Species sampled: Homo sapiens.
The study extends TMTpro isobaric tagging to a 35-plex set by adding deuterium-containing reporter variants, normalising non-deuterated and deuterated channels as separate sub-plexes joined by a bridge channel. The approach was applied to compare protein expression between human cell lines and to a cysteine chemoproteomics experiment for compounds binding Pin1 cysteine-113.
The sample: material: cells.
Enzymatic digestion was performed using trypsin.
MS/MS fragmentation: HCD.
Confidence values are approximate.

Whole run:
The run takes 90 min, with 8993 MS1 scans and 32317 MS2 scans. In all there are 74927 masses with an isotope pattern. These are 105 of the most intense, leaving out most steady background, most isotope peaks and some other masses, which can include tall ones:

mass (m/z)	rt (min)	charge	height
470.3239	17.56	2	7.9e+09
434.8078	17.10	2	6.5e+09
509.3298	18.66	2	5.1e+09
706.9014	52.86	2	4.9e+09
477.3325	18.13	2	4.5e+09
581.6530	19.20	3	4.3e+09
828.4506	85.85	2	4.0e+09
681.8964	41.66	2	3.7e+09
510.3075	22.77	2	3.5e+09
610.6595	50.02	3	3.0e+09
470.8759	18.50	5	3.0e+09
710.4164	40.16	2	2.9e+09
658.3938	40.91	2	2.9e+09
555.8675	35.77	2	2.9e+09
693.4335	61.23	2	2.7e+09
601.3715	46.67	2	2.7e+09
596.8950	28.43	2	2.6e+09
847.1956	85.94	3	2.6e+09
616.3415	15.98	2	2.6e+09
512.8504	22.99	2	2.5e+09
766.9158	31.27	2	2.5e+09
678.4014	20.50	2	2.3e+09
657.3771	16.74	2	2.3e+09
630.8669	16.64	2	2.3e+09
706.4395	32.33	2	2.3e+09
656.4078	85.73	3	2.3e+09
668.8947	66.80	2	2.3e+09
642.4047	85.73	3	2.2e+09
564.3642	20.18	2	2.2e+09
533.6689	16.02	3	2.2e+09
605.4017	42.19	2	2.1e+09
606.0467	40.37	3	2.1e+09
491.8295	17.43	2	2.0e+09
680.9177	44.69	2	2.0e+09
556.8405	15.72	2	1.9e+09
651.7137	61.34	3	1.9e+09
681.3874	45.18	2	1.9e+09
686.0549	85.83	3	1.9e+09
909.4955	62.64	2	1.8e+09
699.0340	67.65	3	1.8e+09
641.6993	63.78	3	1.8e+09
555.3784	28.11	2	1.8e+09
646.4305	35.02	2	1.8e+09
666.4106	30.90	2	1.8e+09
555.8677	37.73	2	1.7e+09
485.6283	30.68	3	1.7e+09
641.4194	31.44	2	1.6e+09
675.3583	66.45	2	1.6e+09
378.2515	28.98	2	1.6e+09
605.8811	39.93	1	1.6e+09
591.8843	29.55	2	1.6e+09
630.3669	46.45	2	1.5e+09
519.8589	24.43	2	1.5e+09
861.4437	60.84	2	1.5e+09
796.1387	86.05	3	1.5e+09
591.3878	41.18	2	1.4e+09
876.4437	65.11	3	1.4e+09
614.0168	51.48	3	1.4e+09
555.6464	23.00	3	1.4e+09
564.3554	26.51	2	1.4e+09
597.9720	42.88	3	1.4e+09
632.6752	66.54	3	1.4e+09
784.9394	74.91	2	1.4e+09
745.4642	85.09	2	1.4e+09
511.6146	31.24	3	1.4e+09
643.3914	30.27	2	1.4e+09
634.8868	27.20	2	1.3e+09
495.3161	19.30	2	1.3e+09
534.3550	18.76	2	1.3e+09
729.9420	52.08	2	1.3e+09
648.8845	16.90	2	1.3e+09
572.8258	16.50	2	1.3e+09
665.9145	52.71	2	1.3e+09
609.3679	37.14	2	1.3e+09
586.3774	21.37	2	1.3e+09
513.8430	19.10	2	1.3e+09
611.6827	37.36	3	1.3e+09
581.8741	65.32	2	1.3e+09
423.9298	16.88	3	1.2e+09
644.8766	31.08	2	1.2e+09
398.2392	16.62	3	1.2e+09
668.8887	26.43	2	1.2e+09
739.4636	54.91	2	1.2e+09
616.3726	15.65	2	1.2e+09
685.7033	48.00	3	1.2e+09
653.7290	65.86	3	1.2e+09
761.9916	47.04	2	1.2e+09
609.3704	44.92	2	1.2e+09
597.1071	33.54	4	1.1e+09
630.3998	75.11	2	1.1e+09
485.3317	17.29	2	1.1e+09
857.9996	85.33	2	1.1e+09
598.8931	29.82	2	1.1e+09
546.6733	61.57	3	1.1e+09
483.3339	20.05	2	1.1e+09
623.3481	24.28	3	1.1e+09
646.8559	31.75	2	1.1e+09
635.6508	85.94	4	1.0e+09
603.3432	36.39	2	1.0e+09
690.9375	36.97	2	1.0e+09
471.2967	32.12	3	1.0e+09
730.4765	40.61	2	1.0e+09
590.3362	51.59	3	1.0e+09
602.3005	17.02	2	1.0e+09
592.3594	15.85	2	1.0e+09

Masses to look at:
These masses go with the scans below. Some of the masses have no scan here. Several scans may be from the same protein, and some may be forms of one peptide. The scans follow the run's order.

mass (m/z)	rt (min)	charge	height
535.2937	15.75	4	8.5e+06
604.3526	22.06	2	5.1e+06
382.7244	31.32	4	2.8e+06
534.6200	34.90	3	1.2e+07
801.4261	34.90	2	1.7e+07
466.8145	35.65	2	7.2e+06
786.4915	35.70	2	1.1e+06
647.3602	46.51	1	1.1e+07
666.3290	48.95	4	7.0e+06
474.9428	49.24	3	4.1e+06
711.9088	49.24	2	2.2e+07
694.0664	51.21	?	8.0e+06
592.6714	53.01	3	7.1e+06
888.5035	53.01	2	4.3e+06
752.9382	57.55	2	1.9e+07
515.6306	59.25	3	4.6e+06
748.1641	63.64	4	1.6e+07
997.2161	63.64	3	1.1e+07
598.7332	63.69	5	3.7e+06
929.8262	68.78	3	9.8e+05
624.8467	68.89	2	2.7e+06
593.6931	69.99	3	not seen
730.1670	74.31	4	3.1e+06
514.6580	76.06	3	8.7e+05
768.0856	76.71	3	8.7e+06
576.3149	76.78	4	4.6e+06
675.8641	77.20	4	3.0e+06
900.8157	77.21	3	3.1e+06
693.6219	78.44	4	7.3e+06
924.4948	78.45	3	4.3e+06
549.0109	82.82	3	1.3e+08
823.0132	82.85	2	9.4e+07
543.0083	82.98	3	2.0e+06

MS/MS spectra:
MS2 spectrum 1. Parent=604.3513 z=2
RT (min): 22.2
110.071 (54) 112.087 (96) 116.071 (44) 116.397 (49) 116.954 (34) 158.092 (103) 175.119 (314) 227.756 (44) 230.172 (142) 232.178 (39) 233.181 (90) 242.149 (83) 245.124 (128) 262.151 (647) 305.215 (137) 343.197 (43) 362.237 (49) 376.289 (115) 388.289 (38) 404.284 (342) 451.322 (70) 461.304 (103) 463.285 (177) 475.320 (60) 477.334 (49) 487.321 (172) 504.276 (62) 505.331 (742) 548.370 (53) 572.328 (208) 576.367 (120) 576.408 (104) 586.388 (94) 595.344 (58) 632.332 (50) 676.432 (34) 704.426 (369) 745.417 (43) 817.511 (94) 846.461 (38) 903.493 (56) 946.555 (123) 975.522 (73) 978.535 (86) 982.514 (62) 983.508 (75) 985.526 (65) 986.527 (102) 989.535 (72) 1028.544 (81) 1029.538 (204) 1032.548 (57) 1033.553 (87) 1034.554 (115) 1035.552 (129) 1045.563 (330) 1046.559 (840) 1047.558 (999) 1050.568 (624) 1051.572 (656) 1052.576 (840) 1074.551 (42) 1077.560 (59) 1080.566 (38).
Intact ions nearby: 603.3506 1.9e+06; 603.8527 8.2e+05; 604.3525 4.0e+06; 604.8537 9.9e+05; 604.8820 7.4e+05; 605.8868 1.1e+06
Peak assignments:
175.12  y1 +R
262.15  y2 +S
504.28  y4 +LE
632.33  y5 +Q
745.42  y6 +L
846.46  y7 +T
362.24  b1 +(tmtpro)-G
463.29  b2 +T
576.37  b3 +L
704.43  b4 +Q
817.51  b5 +L
946.56  b6 +E
158.09  y1-NH3
245.12  y2-NH3
548.37  a3
676.43  a4
595.34  precursor-H2O^2
343.20  internal TLQ
112.09  imm(R-NH3)
305.22  tag ion
Likeliest peptide: (tmtpro)-GTLQLESR (secure, 99%)
Protein: Arf-GAP with SH3 domain, ANK repeat and PH domain-containing protein 3 (ASAP3, Q8TDY4)

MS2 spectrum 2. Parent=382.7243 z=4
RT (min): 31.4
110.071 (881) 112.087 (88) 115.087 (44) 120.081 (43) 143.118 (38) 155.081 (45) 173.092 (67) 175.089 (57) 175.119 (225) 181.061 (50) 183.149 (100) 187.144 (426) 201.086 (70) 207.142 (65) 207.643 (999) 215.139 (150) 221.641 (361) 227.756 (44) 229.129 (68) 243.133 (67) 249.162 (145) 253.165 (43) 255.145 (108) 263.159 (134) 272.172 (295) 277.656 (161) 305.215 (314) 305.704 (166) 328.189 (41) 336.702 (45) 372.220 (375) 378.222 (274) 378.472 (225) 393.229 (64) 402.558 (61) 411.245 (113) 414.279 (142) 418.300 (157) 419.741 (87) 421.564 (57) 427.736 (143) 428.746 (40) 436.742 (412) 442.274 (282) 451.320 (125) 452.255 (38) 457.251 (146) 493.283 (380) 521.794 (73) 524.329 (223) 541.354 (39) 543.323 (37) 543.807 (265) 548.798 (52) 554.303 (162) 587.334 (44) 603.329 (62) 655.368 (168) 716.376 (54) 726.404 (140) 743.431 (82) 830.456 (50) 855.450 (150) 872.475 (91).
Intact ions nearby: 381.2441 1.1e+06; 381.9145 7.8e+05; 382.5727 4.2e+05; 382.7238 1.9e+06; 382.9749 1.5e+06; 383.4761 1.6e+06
Peak assignments:
175.12  y1 +R
272.17  y2 +P
541.35  y4 +LR
336.70  y5^2 +M
743.43  y6 +A
372.22  y6^2
872.48  y7 +E
436.74  y7^2
493.28  y8^2 +L
543.81  y9^2 +T
442.27  b1 +(tmtpro)-H
221.64  b1^2
543.32  b2 +T
393.23  b4^2 +LE
428.75  b5^2 +A
255.15  y2-NH3
411.25  y3-NH3
524.33  y4-NH3
655.37  y5-NH3
328.19  y5-NH3^2
726.40  y6-NH3
855.45  y7-NH3
427.74  y7-H2O^2
263.16  b2-H2O^2
419.74  b5-H2O^2
414.28  a1
378.22  precursor-H2O^4
173.09  internal EA-CO
187.14  internal TL-CO
201.09  internal EA
215.14  internal TL
243.13  internal LE
110.07  imm(H)
112.09  imm(R-NH3)
305.22  tag ion
378.47  precursor-H2O^4 iso1
Likeliest peptide: (tmtpro)-HTLEAMLRPR (secure, 99%)
Protein: AP-3 complex subunit delta-1 (AP3D1, O14617)

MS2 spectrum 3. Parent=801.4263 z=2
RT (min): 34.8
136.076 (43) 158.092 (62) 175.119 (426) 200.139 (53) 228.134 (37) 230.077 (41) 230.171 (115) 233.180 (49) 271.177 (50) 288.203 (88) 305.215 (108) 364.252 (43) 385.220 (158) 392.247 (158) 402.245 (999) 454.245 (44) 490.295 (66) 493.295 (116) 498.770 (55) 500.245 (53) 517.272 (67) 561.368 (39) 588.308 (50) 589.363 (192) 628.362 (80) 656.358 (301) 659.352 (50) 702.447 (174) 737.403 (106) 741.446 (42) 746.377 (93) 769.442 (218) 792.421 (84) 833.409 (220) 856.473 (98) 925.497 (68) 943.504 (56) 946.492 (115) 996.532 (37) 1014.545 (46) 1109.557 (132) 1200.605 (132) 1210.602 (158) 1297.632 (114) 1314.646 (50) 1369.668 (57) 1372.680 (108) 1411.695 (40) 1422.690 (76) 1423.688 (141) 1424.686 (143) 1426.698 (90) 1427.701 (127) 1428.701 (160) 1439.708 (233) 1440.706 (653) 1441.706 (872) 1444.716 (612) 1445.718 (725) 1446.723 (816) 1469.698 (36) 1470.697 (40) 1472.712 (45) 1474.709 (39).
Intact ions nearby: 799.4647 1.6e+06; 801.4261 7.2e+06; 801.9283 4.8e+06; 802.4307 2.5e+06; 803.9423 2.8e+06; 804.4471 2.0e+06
Peak assignments:
175.12  y1 +R
288.20  y2 +I
402.25  y3 +N
517.27  y4 +D
588.31  y5 +A
659.35  y6 +A
746.38  y7 +S
833.41  y8 +S
946.49  y9 +I
1109.56  y10 +Y
1210.60  y11 +T
392.25  b1 +(tmtpro)-S
493.30  b2 +T
656.36  b3 +Y
769.44  b4 +I
856.47  b5 +S
943.50  b6 +S
1014.55  b7 +A
1200.61  b9 +AD
1314.65  b10 +N
158.09  y1-NH3
271.18  y2-NH3
385.22  y3-NH3
500.25  y4-NH3
925.50  b6-H2O
996.53  b7-H2O
1297.63  b10-NH3
364.25  a1
628.36  a3
741.45  a4
792.42  precursor-H2O^2
200.14  internal NI-CO
228.13  internal NI
230.08  internal DN
136.08  imm(Y)
305.22  tag ion
Likeliest peptide: (tmtpro)-STYISSAADNIR (secure, 99%)
Protein: Golgin subfamily A member 5 (GOLGA5, Q8TBA6)

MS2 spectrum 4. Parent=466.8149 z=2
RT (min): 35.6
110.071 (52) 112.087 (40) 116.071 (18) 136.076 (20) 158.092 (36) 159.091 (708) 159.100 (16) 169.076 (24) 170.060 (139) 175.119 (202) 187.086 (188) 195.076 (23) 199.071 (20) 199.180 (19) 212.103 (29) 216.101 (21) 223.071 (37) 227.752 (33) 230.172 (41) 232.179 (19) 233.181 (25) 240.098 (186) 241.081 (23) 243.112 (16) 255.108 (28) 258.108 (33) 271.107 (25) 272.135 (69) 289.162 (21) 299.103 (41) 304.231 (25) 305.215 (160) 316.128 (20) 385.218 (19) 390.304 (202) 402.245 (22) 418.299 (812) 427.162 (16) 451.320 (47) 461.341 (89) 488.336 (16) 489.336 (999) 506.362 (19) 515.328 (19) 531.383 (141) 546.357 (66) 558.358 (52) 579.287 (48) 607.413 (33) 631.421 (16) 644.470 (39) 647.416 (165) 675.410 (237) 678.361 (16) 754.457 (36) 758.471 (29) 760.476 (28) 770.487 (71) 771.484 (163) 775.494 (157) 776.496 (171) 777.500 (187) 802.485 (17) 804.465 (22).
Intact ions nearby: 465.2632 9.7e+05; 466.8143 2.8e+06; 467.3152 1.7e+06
Peak assignments: no ion series assigned
Likeliest peptide: unknown

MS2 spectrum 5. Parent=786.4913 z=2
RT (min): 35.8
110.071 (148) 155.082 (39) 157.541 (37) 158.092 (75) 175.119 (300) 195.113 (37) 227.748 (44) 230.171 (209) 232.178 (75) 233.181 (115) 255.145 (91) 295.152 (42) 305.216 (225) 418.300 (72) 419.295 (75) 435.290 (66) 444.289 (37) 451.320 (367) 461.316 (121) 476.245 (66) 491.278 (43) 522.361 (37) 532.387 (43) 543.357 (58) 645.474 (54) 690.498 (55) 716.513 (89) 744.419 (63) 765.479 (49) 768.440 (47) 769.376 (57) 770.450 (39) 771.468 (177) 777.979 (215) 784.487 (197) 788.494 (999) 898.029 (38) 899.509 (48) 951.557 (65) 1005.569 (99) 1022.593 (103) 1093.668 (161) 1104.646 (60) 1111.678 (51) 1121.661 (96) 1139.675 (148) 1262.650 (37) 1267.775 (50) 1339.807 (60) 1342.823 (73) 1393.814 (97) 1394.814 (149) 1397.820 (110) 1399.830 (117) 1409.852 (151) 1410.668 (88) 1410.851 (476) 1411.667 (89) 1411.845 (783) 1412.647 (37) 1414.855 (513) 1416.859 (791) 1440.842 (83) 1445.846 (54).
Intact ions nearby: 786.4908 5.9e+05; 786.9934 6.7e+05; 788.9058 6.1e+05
Peak assignments:
451.32  y1 +K(tmtpro)
784.49  y4 +YAV
899.51  y5 +D
461.32  b1 +(tmtpro)-R
788.49  b4 +VID
951.56  b5 +Y
1022.59  b6 +A
1121.66  b7 +V
543.36  b2-NH3
771.47  b4-NH3
1005.57  b6-NH3
1104.65  b7-NH3
532.39  a2
645.47  a3
1093.67  a7
777.98  precursor-NH3^2
305.22  tag ion
Likeliest peptide: (tmtpro)-RVIDYAVK(tmtpro) (secure, 99%)
Protein: Electron transfer flavoprotein subunit beta (ETFB, P38117)

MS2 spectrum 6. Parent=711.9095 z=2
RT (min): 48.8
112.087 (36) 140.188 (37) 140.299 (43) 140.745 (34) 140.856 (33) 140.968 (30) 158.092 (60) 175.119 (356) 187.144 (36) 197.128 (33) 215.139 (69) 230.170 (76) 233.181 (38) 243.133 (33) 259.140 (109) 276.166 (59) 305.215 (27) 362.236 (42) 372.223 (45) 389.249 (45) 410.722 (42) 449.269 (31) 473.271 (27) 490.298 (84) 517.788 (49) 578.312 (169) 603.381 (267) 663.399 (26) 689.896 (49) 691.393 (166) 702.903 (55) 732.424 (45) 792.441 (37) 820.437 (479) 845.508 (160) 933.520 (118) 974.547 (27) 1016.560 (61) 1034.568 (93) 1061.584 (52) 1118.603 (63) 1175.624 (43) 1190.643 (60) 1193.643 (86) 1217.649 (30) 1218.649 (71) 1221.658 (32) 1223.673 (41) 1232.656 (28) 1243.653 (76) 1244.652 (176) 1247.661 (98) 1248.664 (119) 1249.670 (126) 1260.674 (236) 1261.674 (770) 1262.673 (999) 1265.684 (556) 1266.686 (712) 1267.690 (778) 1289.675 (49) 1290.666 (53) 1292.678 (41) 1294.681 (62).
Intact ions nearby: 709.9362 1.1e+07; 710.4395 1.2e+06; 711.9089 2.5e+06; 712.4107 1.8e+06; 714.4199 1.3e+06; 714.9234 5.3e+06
Peak assignments:
175.12  y1 +R
276.17  y2 +T
389.25  y3 +L
490.30  y4 +T
603.38  y5 +I
732.42  y6 +E
845.51  y7 +L
974.55  y8 +E
1061.58  y9 +S
362.24  b1 +(tmtpro)-G
449.27  b2 +S
578.31  b3 +E
691.39  b4 +L
820.44  b5 +E
933.52  b6 +I
1034.57  b7 +T
158.09  y1-NH3
259.14  y2-NH3
372.22  y3-NH3
473.27  y4-NH3
1016.56  b7-H2O
663.40  a4
792.44  a5
702.90  precursor-H2O^2
112.09  imm(R-NH3)
305.22  tag ion
Likeliest peptide: (tmtpro)-GSELEITLTR (secure, 99%)
Protein: Isoleucine--tRNA ligase, cytoplasmic (IARS1, P41252)

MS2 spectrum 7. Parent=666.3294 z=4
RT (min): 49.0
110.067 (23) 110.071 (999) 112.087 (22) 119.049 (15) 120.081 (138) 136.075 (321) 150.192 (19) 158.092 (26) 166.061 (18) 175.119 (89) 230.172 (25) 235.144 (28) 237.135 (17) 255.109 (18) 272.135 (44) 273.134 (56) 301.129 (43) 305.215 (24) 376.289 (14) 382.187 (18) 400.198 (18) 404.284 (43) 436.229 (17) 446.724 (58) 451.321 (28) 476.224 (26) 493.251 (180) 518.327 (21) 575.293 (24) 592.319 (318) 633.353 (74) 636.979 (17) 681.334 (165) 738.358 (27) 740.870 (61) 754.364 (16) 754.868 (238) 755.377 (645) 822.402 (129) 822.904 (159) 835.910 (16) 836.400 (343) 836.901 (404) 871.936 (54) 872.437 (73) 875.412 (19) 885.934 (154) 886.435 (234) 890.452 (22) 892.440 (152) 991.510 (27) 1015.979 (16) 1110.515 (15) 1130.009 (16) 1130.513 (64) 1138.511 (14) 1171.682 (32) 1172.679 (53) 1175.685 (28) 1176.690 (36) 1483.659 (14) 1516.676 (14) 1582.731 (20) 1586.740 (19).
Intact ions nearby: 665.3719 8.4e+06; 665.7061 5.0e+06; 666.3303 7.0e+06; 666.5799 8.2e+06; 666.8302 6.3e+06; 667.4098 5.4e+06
Peak assignments:
175.12  y1 +R
436.23  y3 +FN
493.25  y4 +G
592.32  y5 +V
755.38  y6 +Y
892.44  y7 +H
446.72  y7^2
991.51  y8 +V
1130.01  y18^2
404.28  b1 +(tmtpro)-V
518.33  b2 +N
633.35  b3 +D
890.45  b5 +QE
681.33  b9^2
754.87  b10^2 +F
836.40  b11^2 +Y
885.93  b12^2 +V
158.09  y1-NH3
272.14  y2-NH3
476.22  y4-NH3
575.29  y5-NH3
738.36  y6-NH3
875.41  y7-NH3
872.44  b5-H2O
376.29  a1
237.14  internal VH
273.13  internal HY-CO
301.13  internal HY
400.20  internal YVH
110.07  imm(H)
112.09  imm(R-NH3)
120.08  imm(F)
136.08  imm(Y)
305.22  tag ion
836.90  b11^2 iso1
886.44  b12^2 iso1
Likeliest peptide: (tmtpro)-VNDQEGREEFYVHYVGFNR (secure, 99%)
Protein: Histone acetyltransferase KAT8 (KAT8, Q9H7Z6)

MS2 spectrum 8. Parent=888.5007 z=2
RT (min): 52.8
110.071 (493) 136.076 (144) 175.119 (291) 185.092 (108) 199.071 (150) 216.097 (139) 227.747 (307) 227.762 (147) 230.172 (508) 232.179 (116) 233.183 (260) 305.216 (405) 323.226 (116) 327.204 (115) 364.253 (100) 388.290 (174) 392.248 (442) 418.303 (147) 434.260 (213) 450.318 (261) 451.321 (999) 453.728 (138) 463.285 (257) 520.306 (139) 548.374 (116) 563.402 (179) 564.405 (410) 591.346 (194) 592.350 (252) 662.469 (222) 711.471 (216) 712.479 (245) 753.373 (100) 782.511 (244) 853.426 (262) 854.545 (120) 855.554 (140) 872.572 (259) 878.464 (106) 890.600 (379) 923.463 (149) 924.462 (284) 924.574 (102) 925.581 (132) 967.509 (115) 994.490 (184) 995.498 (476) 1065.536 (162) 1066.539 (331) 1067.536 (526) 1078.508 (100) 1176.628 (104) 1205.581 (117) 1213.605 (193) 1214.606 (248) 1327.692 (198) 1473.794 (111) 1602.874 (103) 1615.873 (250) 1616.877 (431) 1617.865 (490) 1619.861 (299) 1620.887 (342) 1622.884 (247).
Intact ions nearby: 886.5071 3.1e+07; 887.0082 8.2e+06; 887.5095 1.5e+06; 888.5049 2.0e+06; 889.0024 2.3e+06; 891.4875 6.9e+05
Peak assignments:
451.32  y1 +K(tmtpro)
564.41  y2 +L
711.47  y3 +F
782.51  y4 +A
392.25  b1 +(tmtpro)-S
463.29  b2 +A
520.31  b3 +G
591.35  b4 +A
923.46  b7 +C(cam)TA
994.49  b8 +A
1065.54  b9 +A
364.25  a1
305.22  tag ion
Likeliest peptide: (tmtpro)-SAGAC(cam)TAAAFLK(tmtpro) (secure, 99%)
Protein: Cytosol aminopeptidase (LAP3, P28838)

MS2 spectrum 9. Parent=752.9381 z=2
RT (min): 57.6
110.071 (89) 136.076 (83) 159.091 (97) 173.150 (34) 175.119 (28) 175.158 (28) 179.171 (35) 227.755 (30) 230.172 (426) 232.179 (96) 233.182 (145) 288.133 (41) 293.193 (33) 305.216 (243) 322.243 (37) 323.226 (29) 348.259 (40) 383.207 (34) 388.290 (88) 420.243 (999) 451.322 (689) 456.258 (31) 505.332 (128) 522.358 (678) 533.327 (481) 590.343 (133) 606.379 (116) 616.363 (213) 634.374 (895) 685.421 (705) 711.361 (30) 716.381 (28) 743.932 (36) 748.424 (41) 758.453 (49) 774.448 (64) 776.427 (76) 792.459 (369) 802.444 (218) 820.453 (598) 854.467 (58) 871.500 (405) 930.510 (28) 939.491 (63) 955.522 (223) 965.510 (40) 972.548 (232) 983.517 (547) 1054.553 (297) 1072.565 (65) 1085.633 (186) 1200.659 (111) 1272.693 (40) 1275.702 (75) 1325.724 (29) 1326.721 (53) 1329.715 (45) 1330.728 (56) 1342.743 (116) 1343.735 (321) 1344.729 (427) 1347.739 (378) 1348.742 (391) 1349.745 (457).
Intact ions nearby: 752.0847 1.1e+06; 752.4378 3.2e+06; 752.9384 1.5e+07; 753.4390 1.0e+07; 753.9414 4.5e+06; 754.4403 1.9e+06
Peak assignments:
451.32  y1 +K(tmtpro)
522.36  y2 +A
685.42  y3 +Y
871.50  y4 +W
972.55  y5 +T
1085.63  y6 +L
420.24  b1 +(tmtpro)-D
533.33  b2 +L
634.37  b3 +T
820.45  b4 +W
983.52  b5 +Y
1054.55  b6 +A
854.47  y4-NH3
955.52  y5-NH3
616.36  b3-H2O
802.44  b4-H2O
965.51  b5-H2O
505.33  a2
606.38  a3
792.46  a4
743.93  precursor-H2O^2
288.13  internal TW
136.08  imm(Y)
159.09  imm(W)
305.22  tag ion
Likeliest peptide: (tmtpro)-DLTWYAK(tmtpro) (secure, 99%)
Protein: Multiple myeloma tumor-associated protein 2 (MMTAG2, Q9BU76)

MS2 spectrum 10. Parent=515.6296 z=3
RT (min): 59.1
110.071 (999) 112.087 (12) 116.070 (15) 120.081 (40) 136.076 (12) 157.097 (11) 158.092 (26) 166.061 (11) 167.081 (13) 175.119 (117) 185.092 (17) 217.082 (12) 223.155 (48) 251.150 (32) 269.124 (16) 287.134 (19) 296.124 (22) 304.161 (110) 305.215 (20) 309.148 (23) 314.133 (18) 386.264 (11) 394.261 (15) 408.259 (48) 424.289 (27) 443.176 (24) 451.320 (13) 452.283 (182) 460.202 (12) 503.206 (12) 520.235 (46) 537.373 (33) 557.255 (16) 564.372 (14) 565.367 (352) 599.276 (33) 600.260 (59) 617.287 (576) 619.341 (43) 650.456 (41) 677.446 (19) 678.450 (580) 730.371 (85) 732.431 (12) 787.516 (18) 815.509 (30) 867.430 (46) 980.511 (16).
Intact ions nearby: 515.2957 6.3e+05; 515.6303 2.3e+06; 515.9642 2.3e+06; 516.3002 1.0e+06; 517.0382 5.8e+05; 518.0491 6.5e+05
Peak assignments:
175.12  y1 +R
304.16  y2 +E
520.24  y4 +SE
617.29  y5 +P
309.15  y5^2
730.37  y6 +I
867.43  y7 +H
980.51  y8 +L
452.28  b1 +(tmtpro)-F
565.37  b2 +I
678.45  b3 +L
815.51  b4 +H
408.26  b4^2
158.09  y1-NH3
287.13  y2-NH3
503.21  y4-NH3
599.28  y5-H2O
600.26  y5-NH3
424.29  a1
537.37  a2
650.46  a3
787.52  a4
157.10  internal PS-CO
167.08  internal PS-H2O
185.09  internal PS
217.08  internal SE
223.16  internal LH-CO
251.15  internal LH
296.12  internal PSE-H2O
314.13  internal PSE
443.18  internal PSEE
110.07  imm(H)
112.09  imm(R-NH3)
120.08  imm(F)
305.22  tag ion
Likeliest peptide: (tmtpro)-FILHIPSEER (secure, 99%)
Protein: m7GpppN-mRNA hydrolase (DCP2, Q8IU60)

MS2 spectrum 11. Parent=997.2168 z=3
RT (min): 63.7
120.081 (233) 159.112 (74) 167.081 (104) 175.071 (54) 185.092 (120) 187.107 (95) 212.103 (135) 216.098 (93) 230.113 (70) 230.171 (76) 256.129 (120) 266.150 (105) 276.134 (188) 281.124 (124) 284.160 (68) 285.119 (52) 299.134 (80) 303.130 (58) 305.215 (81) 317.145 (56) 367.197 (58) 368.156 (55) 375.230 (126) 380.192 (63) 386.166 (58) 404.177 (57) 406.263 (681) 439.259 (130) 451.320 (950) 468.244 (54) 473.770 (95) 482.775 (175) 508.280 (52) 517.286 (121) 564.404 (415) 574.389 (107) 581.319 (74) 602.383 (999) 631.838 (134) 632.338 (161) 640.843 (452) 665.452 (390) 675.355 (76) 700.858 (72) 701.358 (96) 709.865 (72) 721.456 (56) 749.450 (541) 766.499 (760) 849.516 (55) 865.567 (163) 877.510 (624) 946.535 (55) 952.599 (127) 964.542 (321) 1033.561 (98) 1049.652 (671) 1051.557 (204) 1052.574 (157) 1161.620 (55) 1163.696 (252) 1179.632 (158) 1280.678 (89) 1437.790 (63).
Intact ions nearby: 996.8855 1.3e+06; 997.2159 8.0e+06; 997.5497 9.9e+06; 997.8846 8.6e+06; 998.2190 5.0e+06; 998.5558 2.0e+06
Peak assignments:
451.32  y1 +K(tmtpro)
564.40  y2 +I
665.45  y3 +T
766.50  y4 +T
865.57  y5 +V
952.60  y6 +S
1049.65  y7 +P
1163.70  y8 +N
406.26  b1 +(tmtpro)-T
602.38  b3 +PV
749.45  b4 +F
877.51  b5 +Q
964.54  b6 +S
1179.63  b8 +SQ
1280.68  b9 +T
946.54  b6-H2O
1033.56  b7-H2O
1161.62  b8-H2O
574.39  a3
721.46  a4
849.52  a5
159.11  internal SV-CO
167.08  internal PS-H2O
175.07  internal SS
185.09  internal PS
187.11  internal SV
212.10  internal NP
216.10  internal QS
230.11  internal QT
266.15  internal PSV-H2O
276.13  internal FQ
281.12  internal NPS-H2O
284.16  internal PSV
285.12  internal QSS-H2O
299.13  internal NPS
303.13  internal QSS
317.15  internal SQT
404.18  internal SSQT
120.08  imm(F)
305.22  tag ion
Likeliest peptide: (tmtpro)-TPVFQSSQTSSVSSVNPSVTTIK(tmtpro) (secure, 99%)
Protein: Golgin subfamily A member 5 (GOLGA5, Q8TBA6)

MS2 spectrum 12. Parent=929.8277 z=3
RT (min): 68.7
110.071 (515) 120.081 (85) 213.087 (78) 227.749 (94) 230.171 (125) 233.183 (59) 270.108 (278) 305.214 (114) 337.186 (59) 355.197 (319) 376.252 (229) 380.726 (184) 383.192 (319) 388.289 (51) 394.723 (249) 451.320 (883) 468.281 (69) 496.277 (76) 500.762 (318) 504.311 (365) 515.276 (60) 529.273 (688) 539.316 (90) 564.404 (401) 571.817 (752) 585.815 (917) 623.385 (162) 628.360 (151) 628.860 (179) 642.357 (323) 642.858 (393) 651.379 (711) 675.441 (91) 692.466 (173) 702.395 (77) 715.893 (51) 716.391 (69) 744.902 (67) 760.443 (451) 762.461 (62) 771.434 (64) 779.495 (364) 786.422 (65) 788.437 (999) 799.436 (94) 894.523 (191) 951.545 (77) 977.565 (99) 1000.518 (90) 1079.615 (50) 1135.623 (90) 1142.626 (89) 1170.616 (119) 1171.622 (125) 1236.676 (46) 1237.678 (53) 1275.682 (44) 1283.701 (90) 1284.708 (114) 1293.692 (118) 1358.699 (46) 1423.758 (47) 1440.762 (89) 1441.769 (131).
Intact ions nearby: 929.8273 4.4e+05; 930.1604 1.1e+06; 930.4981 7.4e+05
Peak assignments:
451.32  y1 +K(tmtpro)
564.40  y2 +I
692.47  y3 +Q
779.50  y4 +S
894.52  y5 +D
376.25  b1 +(tmtpro)-A
504.31  b2 +Q
651.38  b3 +F
788.44  b4 +H
394.72  b4^2
1000.52  b6 +PD
500.76  b6^2
529.27  b7^2 +G
1170.62  b8 +L
585.82  b8^2
1283.70  b9 +I
642.36  b9^2
715.89  b10^2 +F
675.44  y3-NH3
977.57  y6-CH4SO
1135.62  y8-CH4SO
1236.68  y9-CH4SO
1293.69  y10-CH4SO
1440.76  y11-CH4SO
623.39  a3
760.44  a4
1142.63  a8
213.09  internal PD
270.11  internal PDG
383.19  internal PDGL
496.28  internal PDGLI
110.07  imm(H)
120.08  imm(F)
305.21  tag ion
642.86  b9^2 iso1
716.39  b10^2 iso1
1171.62  b8 iso1
1237.68  y9-CH4SO iso1
1284.71  b9 iso1
1441.77  y11-CH4SO iso1
Likeliest peptide: (tmtpro)-AQFHPDGLIFGTGTM(ox)DSQIK(tmtpro) (secure, 99%)
Protein: Pre-mRNA-processing factor 19 (PRPF19, Q9UMS4)

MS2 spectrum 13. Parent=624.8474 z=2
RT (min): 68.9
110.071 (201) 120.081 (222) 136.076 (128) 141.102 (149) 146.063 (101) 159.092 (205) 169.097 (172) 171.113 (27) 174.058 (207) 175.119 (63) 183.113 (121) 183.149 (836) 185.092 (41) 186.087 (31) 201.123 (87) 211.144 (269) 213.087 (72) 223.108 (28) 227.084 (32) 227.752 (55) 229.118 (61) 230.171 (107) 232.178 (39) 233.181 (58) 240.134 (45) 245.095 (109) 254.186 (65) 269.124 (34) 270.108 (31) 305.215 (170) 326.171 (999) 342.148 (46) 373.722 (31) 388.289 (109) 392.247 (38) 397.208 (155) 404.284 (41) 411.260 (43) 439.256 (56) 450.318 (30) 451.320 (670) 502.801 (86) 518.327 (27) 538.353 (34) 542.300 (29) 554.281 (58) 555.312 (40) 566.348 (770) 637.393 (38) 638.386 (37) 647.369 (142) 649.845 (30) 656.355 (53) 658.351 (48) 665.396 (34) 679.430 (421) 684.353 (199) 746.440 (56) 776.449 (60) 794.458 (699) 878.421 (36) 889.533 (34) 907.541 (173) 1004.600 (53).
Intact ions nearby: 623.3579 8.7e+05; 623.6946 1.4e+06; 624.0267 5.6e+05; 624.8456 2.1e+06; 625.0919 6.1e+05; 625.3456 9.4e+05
Peak assignments:
451.32  y1 +K(tmtpro)
566.35  y2 +D
679.43  y3 +L
794.46  y4 +D
907.54  y5 +L
1004.60  y6 +P
502.80  y6^2
174.06  b1 +(ac)-M
245.10  b2 +A
342.15  b3 +P
776.45  y4-H2O
889.53  y5-H2O
227.08  b2-H2O
146.06  a1
326.17  internal PLD
397.21  internal APLD
439.26  internal PLDL
554.28  internal PLDLD
305.22  tag ion
Likeliest peptide: (ac)-MAPLDLDK(tmtpro) (secure, 99%)
Protein: Serine/threonine-protein phosphatase 6 catalytic subunit (PPP6C, O00743)

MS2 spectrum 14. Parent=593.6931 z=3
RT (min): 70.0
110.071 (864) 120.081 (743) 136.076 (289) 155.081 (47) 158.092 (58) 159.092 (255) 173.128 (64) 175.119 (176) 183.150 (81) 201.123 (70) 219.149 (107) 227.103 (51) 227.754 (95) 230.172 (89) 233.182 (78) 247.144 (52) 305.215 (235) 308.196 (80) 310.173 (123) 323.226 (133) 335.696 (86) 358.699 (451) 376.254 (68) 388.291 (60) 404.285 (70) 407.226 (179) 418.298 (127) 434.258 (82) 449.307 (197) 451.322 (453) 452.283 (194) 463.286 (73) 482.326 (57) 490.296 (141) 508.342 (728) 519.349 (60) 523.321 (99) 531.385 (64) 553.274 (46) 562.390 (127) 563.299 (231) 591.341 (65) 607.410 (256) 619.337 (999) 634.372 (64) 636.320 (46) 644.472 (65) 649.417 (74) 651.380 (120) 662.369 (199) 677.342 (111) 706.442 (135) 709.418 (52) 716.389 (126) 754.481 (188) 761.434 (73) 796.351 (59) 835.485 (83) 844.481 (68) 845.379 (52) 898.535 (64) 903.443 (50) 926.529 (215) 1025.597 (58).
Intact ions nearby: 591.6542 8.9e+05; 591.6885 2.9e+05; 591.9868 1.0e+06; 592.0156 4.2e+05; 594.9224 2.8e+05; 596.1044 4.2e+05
Peak assignments:
451.32  y1 +K(tmtpro)
508.34  y2 +G
607.41  y3 +V
754.48  y4 +F
376.25  b1 +(tmtpro)-A
490.30  b2 +N
619.34  b3 +E
716.39  b4 +P
926.53  b6 +PL
1025.60  b7 +V
591.34  a3
898.54  a6
308.20  internal PPL
120.08  imm(F)
305.22  tag ion
Likeliest peptide: (tmtpro)-ANEPPLVFVGK(tmtpro) (secure, 99%)
Protein: Cytosol aminopeptidase (LAP3, P28838)

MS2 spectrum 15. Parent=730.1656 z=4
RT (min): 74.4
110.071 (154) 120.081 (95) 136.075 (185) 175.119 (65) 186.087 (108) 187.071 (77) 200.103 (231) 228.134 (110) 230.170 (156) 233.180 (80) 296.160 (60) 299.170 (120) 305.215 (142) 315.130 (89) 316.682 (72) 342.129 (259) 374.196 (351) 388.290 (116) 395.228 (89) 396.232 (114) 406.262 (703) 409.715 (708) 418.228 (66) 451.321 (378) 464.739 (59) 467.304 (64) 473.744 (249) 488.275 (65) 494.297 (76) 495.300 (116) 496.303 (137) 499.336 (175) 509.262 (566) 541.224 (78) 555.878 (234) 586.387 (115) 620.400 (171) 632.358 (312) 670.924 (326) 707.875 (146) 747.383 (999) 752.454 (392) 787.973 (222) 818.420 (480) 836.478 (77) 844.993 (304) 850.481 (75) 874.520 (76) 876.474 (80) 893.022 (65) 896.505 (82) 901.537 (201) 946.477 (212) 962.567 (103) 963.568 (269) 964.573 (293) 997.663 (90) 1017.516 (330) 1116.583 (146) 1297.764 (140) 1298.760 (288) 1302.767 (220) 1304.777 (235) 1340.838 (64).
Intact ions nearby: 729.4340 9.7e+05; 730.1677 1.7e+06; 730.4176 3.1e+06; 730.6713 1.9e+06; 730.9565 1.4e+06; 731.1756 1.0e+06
Peak assignments:
451.32  y1 +K(tmtpro)
997.66  y3 +NK(tmtpro)
499.34  y3^2
555.88  y4^2 +I
620.40  y5^2 +E
1340.84  y6 +T
670.92  y6^2
752.45  y7^2 +Y
787.97  y8^2 +A
844.99  y9^2 +N
901.54  y10^2 +I
406.26  b1 +(tmtpro)-T
632.36  b3 +PE
747.38  b4 +D
818.42  b5 +A
946.48  b6 +Q
1017.52  b7 +A
1116.58  b8 +V
836.48  y9-NH3^2
893.02  y10-NH3^2
186.09  internal NA
187.07  internal DA
200.10  internal AQ
228.13  internal IN
299.17  internal QAV
315.13  internal DAQ
342.13  internal PED
541.22  internal PEDAQ
136.08  imm(Y)
305.22  tag ion
Likeliest peptide: (tmtpro)-TPEDAQAVINAYTEINK(tmtpro)K(tmtpro) (secure, 99%)
Protein: La-related protein 7 (LARP7, Q4G0J3)

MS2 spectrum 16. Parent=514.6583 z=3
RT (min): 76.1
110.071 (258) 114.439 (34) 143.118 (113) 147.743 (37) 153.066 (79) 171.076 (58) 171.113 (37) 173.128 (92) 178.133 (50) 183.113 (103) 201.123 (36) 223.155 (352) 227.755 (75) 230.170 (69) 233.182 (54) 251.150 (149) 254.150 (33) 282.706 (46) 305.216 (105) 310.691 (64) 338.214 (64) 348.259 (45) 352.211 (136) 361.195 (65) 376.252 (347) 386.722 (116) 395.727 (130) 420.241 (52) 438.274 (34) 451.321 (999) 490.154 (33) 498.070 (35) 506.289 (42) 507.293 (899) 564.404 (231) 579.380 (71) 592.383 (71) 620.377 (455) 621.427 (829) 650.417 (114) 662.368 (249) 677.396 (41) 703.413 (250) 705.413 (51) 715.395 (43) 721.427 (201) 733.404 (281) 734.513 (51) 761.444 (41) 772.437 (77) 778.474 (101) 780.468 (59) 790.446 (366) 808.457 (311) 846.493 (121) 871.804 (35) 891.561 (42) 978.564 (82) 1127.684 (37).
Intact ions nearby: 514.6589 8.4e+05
Peak assignments:
451.32  y1 +K(tmtpro)
564.40  y2 +L
282.71  y2^2
621.43  y3 +G
734.51  y4 +L
376.25  b1 +(tmtpro)-A
507.29  b2 +M
620.38  b3 +L
721.43  b4 +T
808.46  b5 +S
978.56  b7 +LG
703.41  b4-H2O
790.45  b5-H2O
348.26  a1
592.38  a3
143.12  internal LG-CO
171.11  internal LG
173.13  internal SL-CO
183.11  internal SL-H2O
201.12  internal SL
305.22  tag ion
Likeliest peptide: (tmtpro)-AMLTSLGLK(tmtpro) (secure, 99%)
Protein: CAP-Gly domain-containing linker protein 4 (CLIP4, Q8N3C7)

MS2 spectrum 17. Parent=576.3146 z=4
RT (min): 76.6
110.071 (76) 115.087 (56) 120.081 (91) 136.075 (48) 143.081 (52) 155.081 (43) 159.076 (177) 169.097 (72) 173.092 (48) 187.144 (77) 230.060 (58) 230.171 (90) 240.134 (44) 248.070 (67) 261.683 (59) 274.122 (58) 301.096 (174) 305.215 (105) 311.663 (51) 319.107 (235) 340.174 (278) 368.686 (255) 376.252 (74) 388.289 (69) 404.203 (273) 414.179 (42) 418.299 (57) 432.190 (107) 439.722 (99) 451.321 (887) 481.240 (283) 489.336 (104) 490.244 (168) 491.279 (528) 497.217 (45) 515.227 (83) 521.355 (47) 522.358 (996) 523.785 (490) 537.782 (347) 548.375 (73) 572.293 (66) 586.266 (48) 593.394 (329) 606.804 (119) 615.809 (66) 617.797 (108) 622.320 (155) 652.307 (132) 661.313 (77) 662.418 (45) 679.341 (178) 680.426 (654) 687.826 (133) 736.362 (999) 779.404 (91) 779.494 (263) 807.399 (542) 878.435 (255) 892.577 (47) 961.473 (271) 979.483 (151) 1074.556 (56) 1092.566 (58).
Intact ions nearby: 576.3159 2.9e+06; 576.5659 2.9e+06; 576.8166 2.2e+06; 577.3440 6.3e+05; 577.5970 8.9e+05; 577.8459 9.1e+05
Peak assignments:
451.32  y1 +K(tmtpro)
522.36  y2 +A
261.68  y2^2
593.39  y3 +A
680.43  y4 +S
779.49  y5 +V
892.58  y6 +I
376.25  b1 +(tmtpro)-A
491.28  b2 +D
622.32  b3 +M
679.34  b4 +G
736.36  b5 +G
807.40  b6 +A
878.44  b7 +A
979.48  b8 +T
1092.57  b9 +I
662.42  y4-H2O
961.47  b8-H2O
1074.56  b9-H2O
779.40  a6
115.09  internal AA-CO
143.08  internal AA
155.08  internal AT-H2O
159.08  internal SA
173.09  internal AT
230.06  internal C(cam)S-H2O
248.07  internal C(cam)S
274.12  internal IC(cam)
301.10  internal C(cam)SA-H2O
319.11  internal C(cam)SA
432.19  internal IC(cam)SA
305.22  tag ion
Likeliest peptide: (tmtpro)-ADMGGAATIC(cam)SAIVSAAK(tmtpro) (secure, 99%)
Protein: Cytosol aminopeptidase (LAP3, P28838)

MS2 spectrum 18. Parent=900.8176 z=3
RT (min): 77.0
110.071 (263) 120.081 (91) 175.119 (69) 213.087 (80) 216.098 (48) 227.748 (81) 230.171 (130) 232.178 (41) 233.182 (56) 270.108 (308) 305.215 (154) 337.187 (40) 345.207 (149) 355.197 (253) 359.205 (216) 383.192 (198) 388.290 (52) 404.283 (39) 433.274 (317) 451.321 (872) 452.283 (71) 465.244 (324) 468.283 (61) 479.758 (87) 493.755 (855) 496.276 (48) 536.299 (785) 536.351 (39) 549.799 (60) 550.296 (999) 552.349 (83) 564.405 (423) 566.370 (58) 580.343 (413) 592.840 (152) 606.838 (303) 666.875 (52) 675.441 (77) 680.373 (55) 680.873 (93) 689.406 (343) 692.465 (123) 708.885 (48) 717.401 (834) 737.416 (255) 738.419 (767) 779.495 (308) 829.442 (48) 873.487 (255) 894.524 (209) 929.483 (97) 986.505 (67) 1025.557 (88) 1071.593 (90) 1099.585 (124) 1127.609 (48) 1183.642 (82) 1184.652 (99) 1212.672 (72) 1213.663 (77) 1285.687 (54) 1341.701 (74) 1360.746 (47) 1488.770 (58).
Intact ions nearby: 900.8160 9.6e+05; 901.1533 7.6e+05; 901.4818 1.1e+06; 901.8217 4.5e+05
Relative to scan 12, this peptide measures about 87.03 Da lighter. The peaks in common include that scan's y1, y2, y3, y4 and y5.
Peak assignments:
451.32  y1 +K(tmtpro)
564.41  y2 +I
692.47  y3 +Q
779.50  y4 +S
894.52  y5 +D
1025.56  y6 +M
1183.64  y8 +GT
1341.70  y10 +GT
1488.77  y11 +F
433.27  b1 +(tmtpro)-Q
580.34  b2 +F
717.40  b3 +H
359.21  b3^2
929.48  b5 +PD
465.24  b5^2
986.51  b6 +G
493.76  b6^2
1099.59  b7 +L
550.30  b7^2
1212.67  b8 +I
606.84  b8^2
680.37  b9^2 +F
708.89  b10^2 +G
675.44  y3-NH3
829.44  b13-H2O^2
552.35  a2
689.41  a3
1071.59  a7
213.09  internal PD
216.10  internal SQ
270.11  internal PDG
383.19  internal PDGL
496.28  internal PDGLI
110.07  imm(H)
120.08  imm(F)
305.22  tag ion
1184.65  y8 iso1
Likeliest peptide: (tmtpro)-QFHPDGLIFGTGTMDSQIK(tmtpro) (secure, 99%)
Protein: Pre-mRNA-processing factor 19 (PRPF19, Q9UMS4)

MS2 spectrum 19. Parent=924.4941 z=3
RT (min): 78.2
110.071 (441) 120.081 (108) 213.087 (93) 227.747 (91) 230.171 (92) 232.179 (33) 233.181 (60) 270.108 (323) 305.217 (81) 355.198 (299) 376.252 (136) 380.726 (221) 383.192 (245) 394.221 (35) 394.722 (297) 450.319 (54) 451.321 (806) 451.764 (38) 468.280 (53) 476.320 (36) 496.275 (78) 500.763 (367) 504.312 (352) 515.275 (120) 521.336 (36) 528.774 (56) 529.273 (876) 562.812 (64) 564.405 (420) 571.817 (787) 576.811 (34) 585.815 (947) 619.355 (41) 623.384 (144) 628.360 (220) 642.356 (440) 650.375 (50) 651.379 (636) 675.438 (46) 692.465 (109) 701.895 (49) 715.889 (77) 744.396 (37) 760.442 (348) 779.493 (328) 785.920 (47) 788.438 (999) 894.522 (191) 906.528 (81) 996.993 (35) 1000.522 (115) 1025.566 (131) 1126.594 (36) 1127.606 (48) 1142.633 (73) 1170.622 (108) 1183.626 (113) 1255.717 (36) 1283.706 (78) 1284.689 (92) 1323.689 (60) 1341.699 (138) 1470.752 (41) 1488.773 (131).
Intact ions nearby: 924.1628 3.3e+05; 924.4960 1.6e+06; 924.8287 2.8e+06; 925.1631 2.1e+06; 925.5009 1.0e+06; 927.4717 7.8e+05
Compared with scan 12, the neutral mass is about 16.00 Da lighter. Recurring here: that scan's b9, b9^2, b10^2, y1, y2, y3, y4 and y5.
Peak assignments:
451.32  y1 +K(tmtpro)
564.41  y2 +I
692.47  y3 +Q
779.49  y4 +S
894.52  y5 +D
1025.57  y6 +M
1183.63  y8 +GT
1284.69  y9 +T
1341.70  y10 +G
1488.77  y11 +F
376.25  b1 +(tmtpro)-A
504.31  b2 +Q
651.38  b3 +F
788.44  b4 +H
394.72  b4^2
1000.52  b6 +PD
500.76  b6^2
529.27  b7^2 +G
1170.62  b8 +L
585.82  b8^2
1283.71  b9 +I
642.36  b9^2
715.89  b10^2 +F
744.40  b11^2 +G
996.99  b16^2
675.44  y3-NH3
1323.69  y10-H2O
576.81  b8-H2O^2
785.92  b12-H2O^2
476.32  a2
623.38  a3
760.44  a4
1142.63  a8
1255.72  a9
213.09  internal PD
270.11  internal PDG
383.19  internal PDGL
496.28  internal PDGLI
110.07  imm(H)
120.08  imm(F)
305.22  tag ion
Likeliest peptide: (tmtpro)-AQFHPDGLIFGTGTMDSQIK(tmtpro) (secure, 99%)
Protein: Pre-mRNA-processing factor 19 (PRPF19, Q9UMS4)

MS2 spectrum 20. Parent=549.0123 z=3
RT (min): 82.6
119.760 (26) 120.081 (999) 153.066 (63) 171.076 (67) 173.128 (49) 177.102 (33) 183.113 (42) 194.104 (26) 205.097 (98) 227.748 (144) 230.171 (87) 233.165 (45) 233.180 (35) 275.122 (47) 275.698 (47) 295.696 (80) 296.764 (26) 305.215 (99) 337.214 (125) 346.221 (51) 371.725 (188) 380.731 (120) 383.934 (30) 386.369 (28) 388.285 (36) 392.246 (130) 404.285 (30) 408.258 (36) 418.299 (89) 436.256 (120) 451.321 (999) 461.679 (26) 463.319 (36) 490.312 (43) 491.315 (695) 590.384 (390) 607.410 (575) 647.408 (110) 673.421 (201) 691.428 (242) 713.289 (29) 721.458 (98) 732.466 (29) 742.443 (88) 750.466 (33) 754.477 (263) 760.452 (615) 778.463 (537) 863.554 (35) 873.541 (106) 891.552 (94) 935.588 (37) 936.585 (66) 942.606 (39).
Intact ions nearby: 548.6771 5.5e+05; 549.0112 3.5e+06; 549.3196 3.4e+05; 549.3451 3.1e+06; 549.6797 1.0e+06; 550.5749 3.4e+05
Peak assignments:
451.32  y1 +K(tmtpro)
275.70  y2^2 +V
607.41  y3 +G
754.48  y4 +F
392.25  b1 +(tmtpro)-S
491.32  b2 +V
590.38  b3 +V
691.43  b4 +T
778.46  b5 +S
891.55  b6 +I
295.70  y3-NH3^2
936.59  y6-H2O
673.42  b4-H2O
760.45  b5-H2O
873.54  b6-H2O
463.32  a2
750.47  a5
863.55  a6
177.10  internal FG-CO
205.10  internal FG
120.08  imm(F)
305.22  tag ion
Likeliest peptide: (tmtpro)-SVVTSIFGVK(tmtpro) (secure, 99%)
Protein: Isoleucine--tRNA ligase, cytoplasmic (IARS1, P41252)

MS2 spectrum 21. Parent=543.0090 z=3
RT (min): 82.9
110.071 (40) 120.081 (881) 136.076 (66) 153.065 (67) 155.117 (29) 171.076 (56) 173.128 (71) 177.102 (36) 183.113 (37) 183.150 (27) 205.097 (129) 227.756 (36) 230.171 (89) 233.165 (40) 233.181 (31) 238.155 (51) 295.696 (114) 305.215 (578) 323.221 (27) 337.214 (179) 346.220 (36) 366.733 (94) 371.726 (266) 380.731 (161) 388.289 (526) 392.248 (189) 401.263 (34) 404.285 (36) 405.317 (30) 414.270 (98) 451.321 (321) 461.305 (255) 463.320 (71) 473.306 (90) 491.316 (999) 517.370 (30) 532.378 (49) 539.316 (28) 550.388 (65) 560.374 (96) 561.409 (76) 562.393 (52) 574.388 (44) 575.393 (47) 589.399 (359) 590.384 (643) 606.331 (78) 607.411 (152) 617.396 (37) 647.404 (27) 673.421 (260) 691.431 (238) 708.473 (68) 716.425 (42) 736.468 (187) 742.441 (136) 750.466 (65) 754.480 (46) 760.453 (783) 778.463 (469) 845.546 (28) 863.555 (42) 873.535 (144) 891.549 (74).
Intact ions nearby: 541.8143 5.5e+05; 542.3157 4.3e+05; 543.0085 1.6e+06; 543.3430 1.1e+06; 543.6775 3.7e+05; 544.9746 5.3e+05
Peak assignments: no ion series assigned
Likeliest peptide: no peptide assigned

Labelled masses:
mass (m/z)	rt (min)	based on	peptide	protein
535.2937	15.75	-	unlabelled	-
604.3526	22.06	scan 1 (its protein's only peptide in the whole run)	(tmtpro)-GTLQLESR	ASAP3 (rests on one peptide)
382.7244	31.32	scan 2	(tmtpro)-HTLEAMLRPR	AP3D1
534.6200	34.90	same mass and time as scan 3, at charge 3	(tmtpro)-STYISSAADNIR	GOLGA5
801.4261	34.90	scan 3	(tmtpro)-STYISSAADNIR	GOLGA5
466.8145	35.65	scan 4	unlabelled	-
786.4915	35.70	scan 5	(tmtpro)-RVIDYAVK(tmtpro)	ETFB
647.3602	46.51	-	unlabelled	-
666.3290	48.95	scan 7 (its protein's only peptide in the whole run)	(tmtpro)-VNDQEGREEFYVHYVGFNR	KAT8 (rests on one peptide)
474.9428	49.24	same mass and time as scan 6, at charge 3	(tmtpro)-GSELEITLTR	IARS1
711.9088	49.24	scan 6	(tmtpro)-GSELEITLTR	IARS1
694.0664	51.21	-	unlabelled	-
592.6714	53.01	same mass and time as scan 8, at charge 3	(tmtpro)-SAGAC(cam)TAAAFLK(tmtpro)	LAP3
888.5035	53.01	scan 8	(tmtpro)-SAGAC(cam)TAAAFLK(tmtpro)	LAP3
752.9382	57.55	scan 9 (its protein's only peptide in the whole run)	(tmtpro)-DLTWYAK(tmtpro)	MMTAG2 (rests on one peptide)
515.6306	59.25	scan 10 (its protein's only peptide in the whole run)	(tmtpro)-FILHIPSEER	DCP2 (rests on one peptide)
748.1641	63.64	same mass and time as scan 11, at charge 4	(tmtpro)-TPVFQSSQTSSVSSVNPSVTTIK(tmtpro)	GOLGA5
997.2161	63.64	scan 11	(tmtpro)-TPVFQSSQTSSVSSVNPSVTTIK(tmtpro)	GOLGA5
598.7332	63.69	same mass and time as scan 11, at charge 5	(tmtpro)-TPVFQSSQTSSVSSVNPSVTTIK(tmtpro)	GOLGA5
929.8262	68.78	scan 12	(tmtpro)-AQFHPDGLIFGTGTM(ox)DSQIK(tmtpro)	PRPF19
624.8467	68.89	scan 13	(ac)-MAPLDLDK(tmtpro)	PPP6C
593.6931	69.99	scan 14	(tmtpro)-ANEPPLVFVGK(tmtpro)	LAP3
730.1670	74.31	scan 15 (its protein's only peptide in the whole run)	(tmtpro)-TPEDAQAVINAYTEINK(tmtpro)K(tmtpro)	LARP7 (rests on one peptide)
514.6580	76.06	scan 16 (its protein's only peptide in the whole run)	(tmtpro)-AMLTSLGLK(tmtpro)	CLIP4 (rests on one peptide)
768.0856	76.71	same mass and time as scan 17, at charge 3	(tmtpro)-ADMGGAATIC(cam)SAIVSAAK(tmtpro)	LAP3
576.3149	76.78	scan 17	(tmtpro)-ADMGGAATIC(cam)SAIVSAAK(tmtpro)	LAP3
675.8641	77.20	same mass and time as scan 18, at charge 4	(tmtpro)-QFHPDGLIFGTGTMDSQIK(tmtpro)	PRPF19
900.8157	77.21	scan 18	(tmtpro)-QFHPDGLIFGTGTMDSQIK(tmtpro)	PRPF19
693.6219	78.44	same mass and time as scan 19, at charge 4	(tmtpro)-AQFHPDGLIFGTGTMDSQIK(tmtpro)	PRPF19
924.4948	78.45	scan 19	(tmtpro)-AQFHPDGLIFGTGTMDSQIK(tmtpro)	PRPF19
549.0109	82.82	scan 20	(tmtpro)-SVVTSIFGVK(tmtpro)	IARS1
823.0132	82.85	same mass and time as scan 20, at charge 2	(tmtpro)-SVVTSIFGVK(tmtpro)	IARS1
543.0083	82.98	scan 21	unlabelled	-

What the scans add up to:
- Scans 3 and 11: 2 peptides of Golgin subfamily A member 5 (GOLGA5, Q8TBA6). These scans cover residues 60-71 and 147-169 of its 731 residues.
- Scans 6 and 20: 2 peptides of Isoleucine--tRNA ligase, cytoplasmic (IARS1, P41252). These scans cover residues 1062-1071 and 1116-1125 of its 1262 residues.
- Scans 8, 14 and 17: 3 peptides of Cytosol aminopeptidase (LAP3, P28838). These scans cover residues 272-282, 304-321 and 458-469 of its 519 residues.
- Scans 12, 18 and 19: 2 peptides of Pre-mRNA-processing factor 19 (PRPF19, Q9UMS4). These scans cover residues 356-375 of its 504 residues.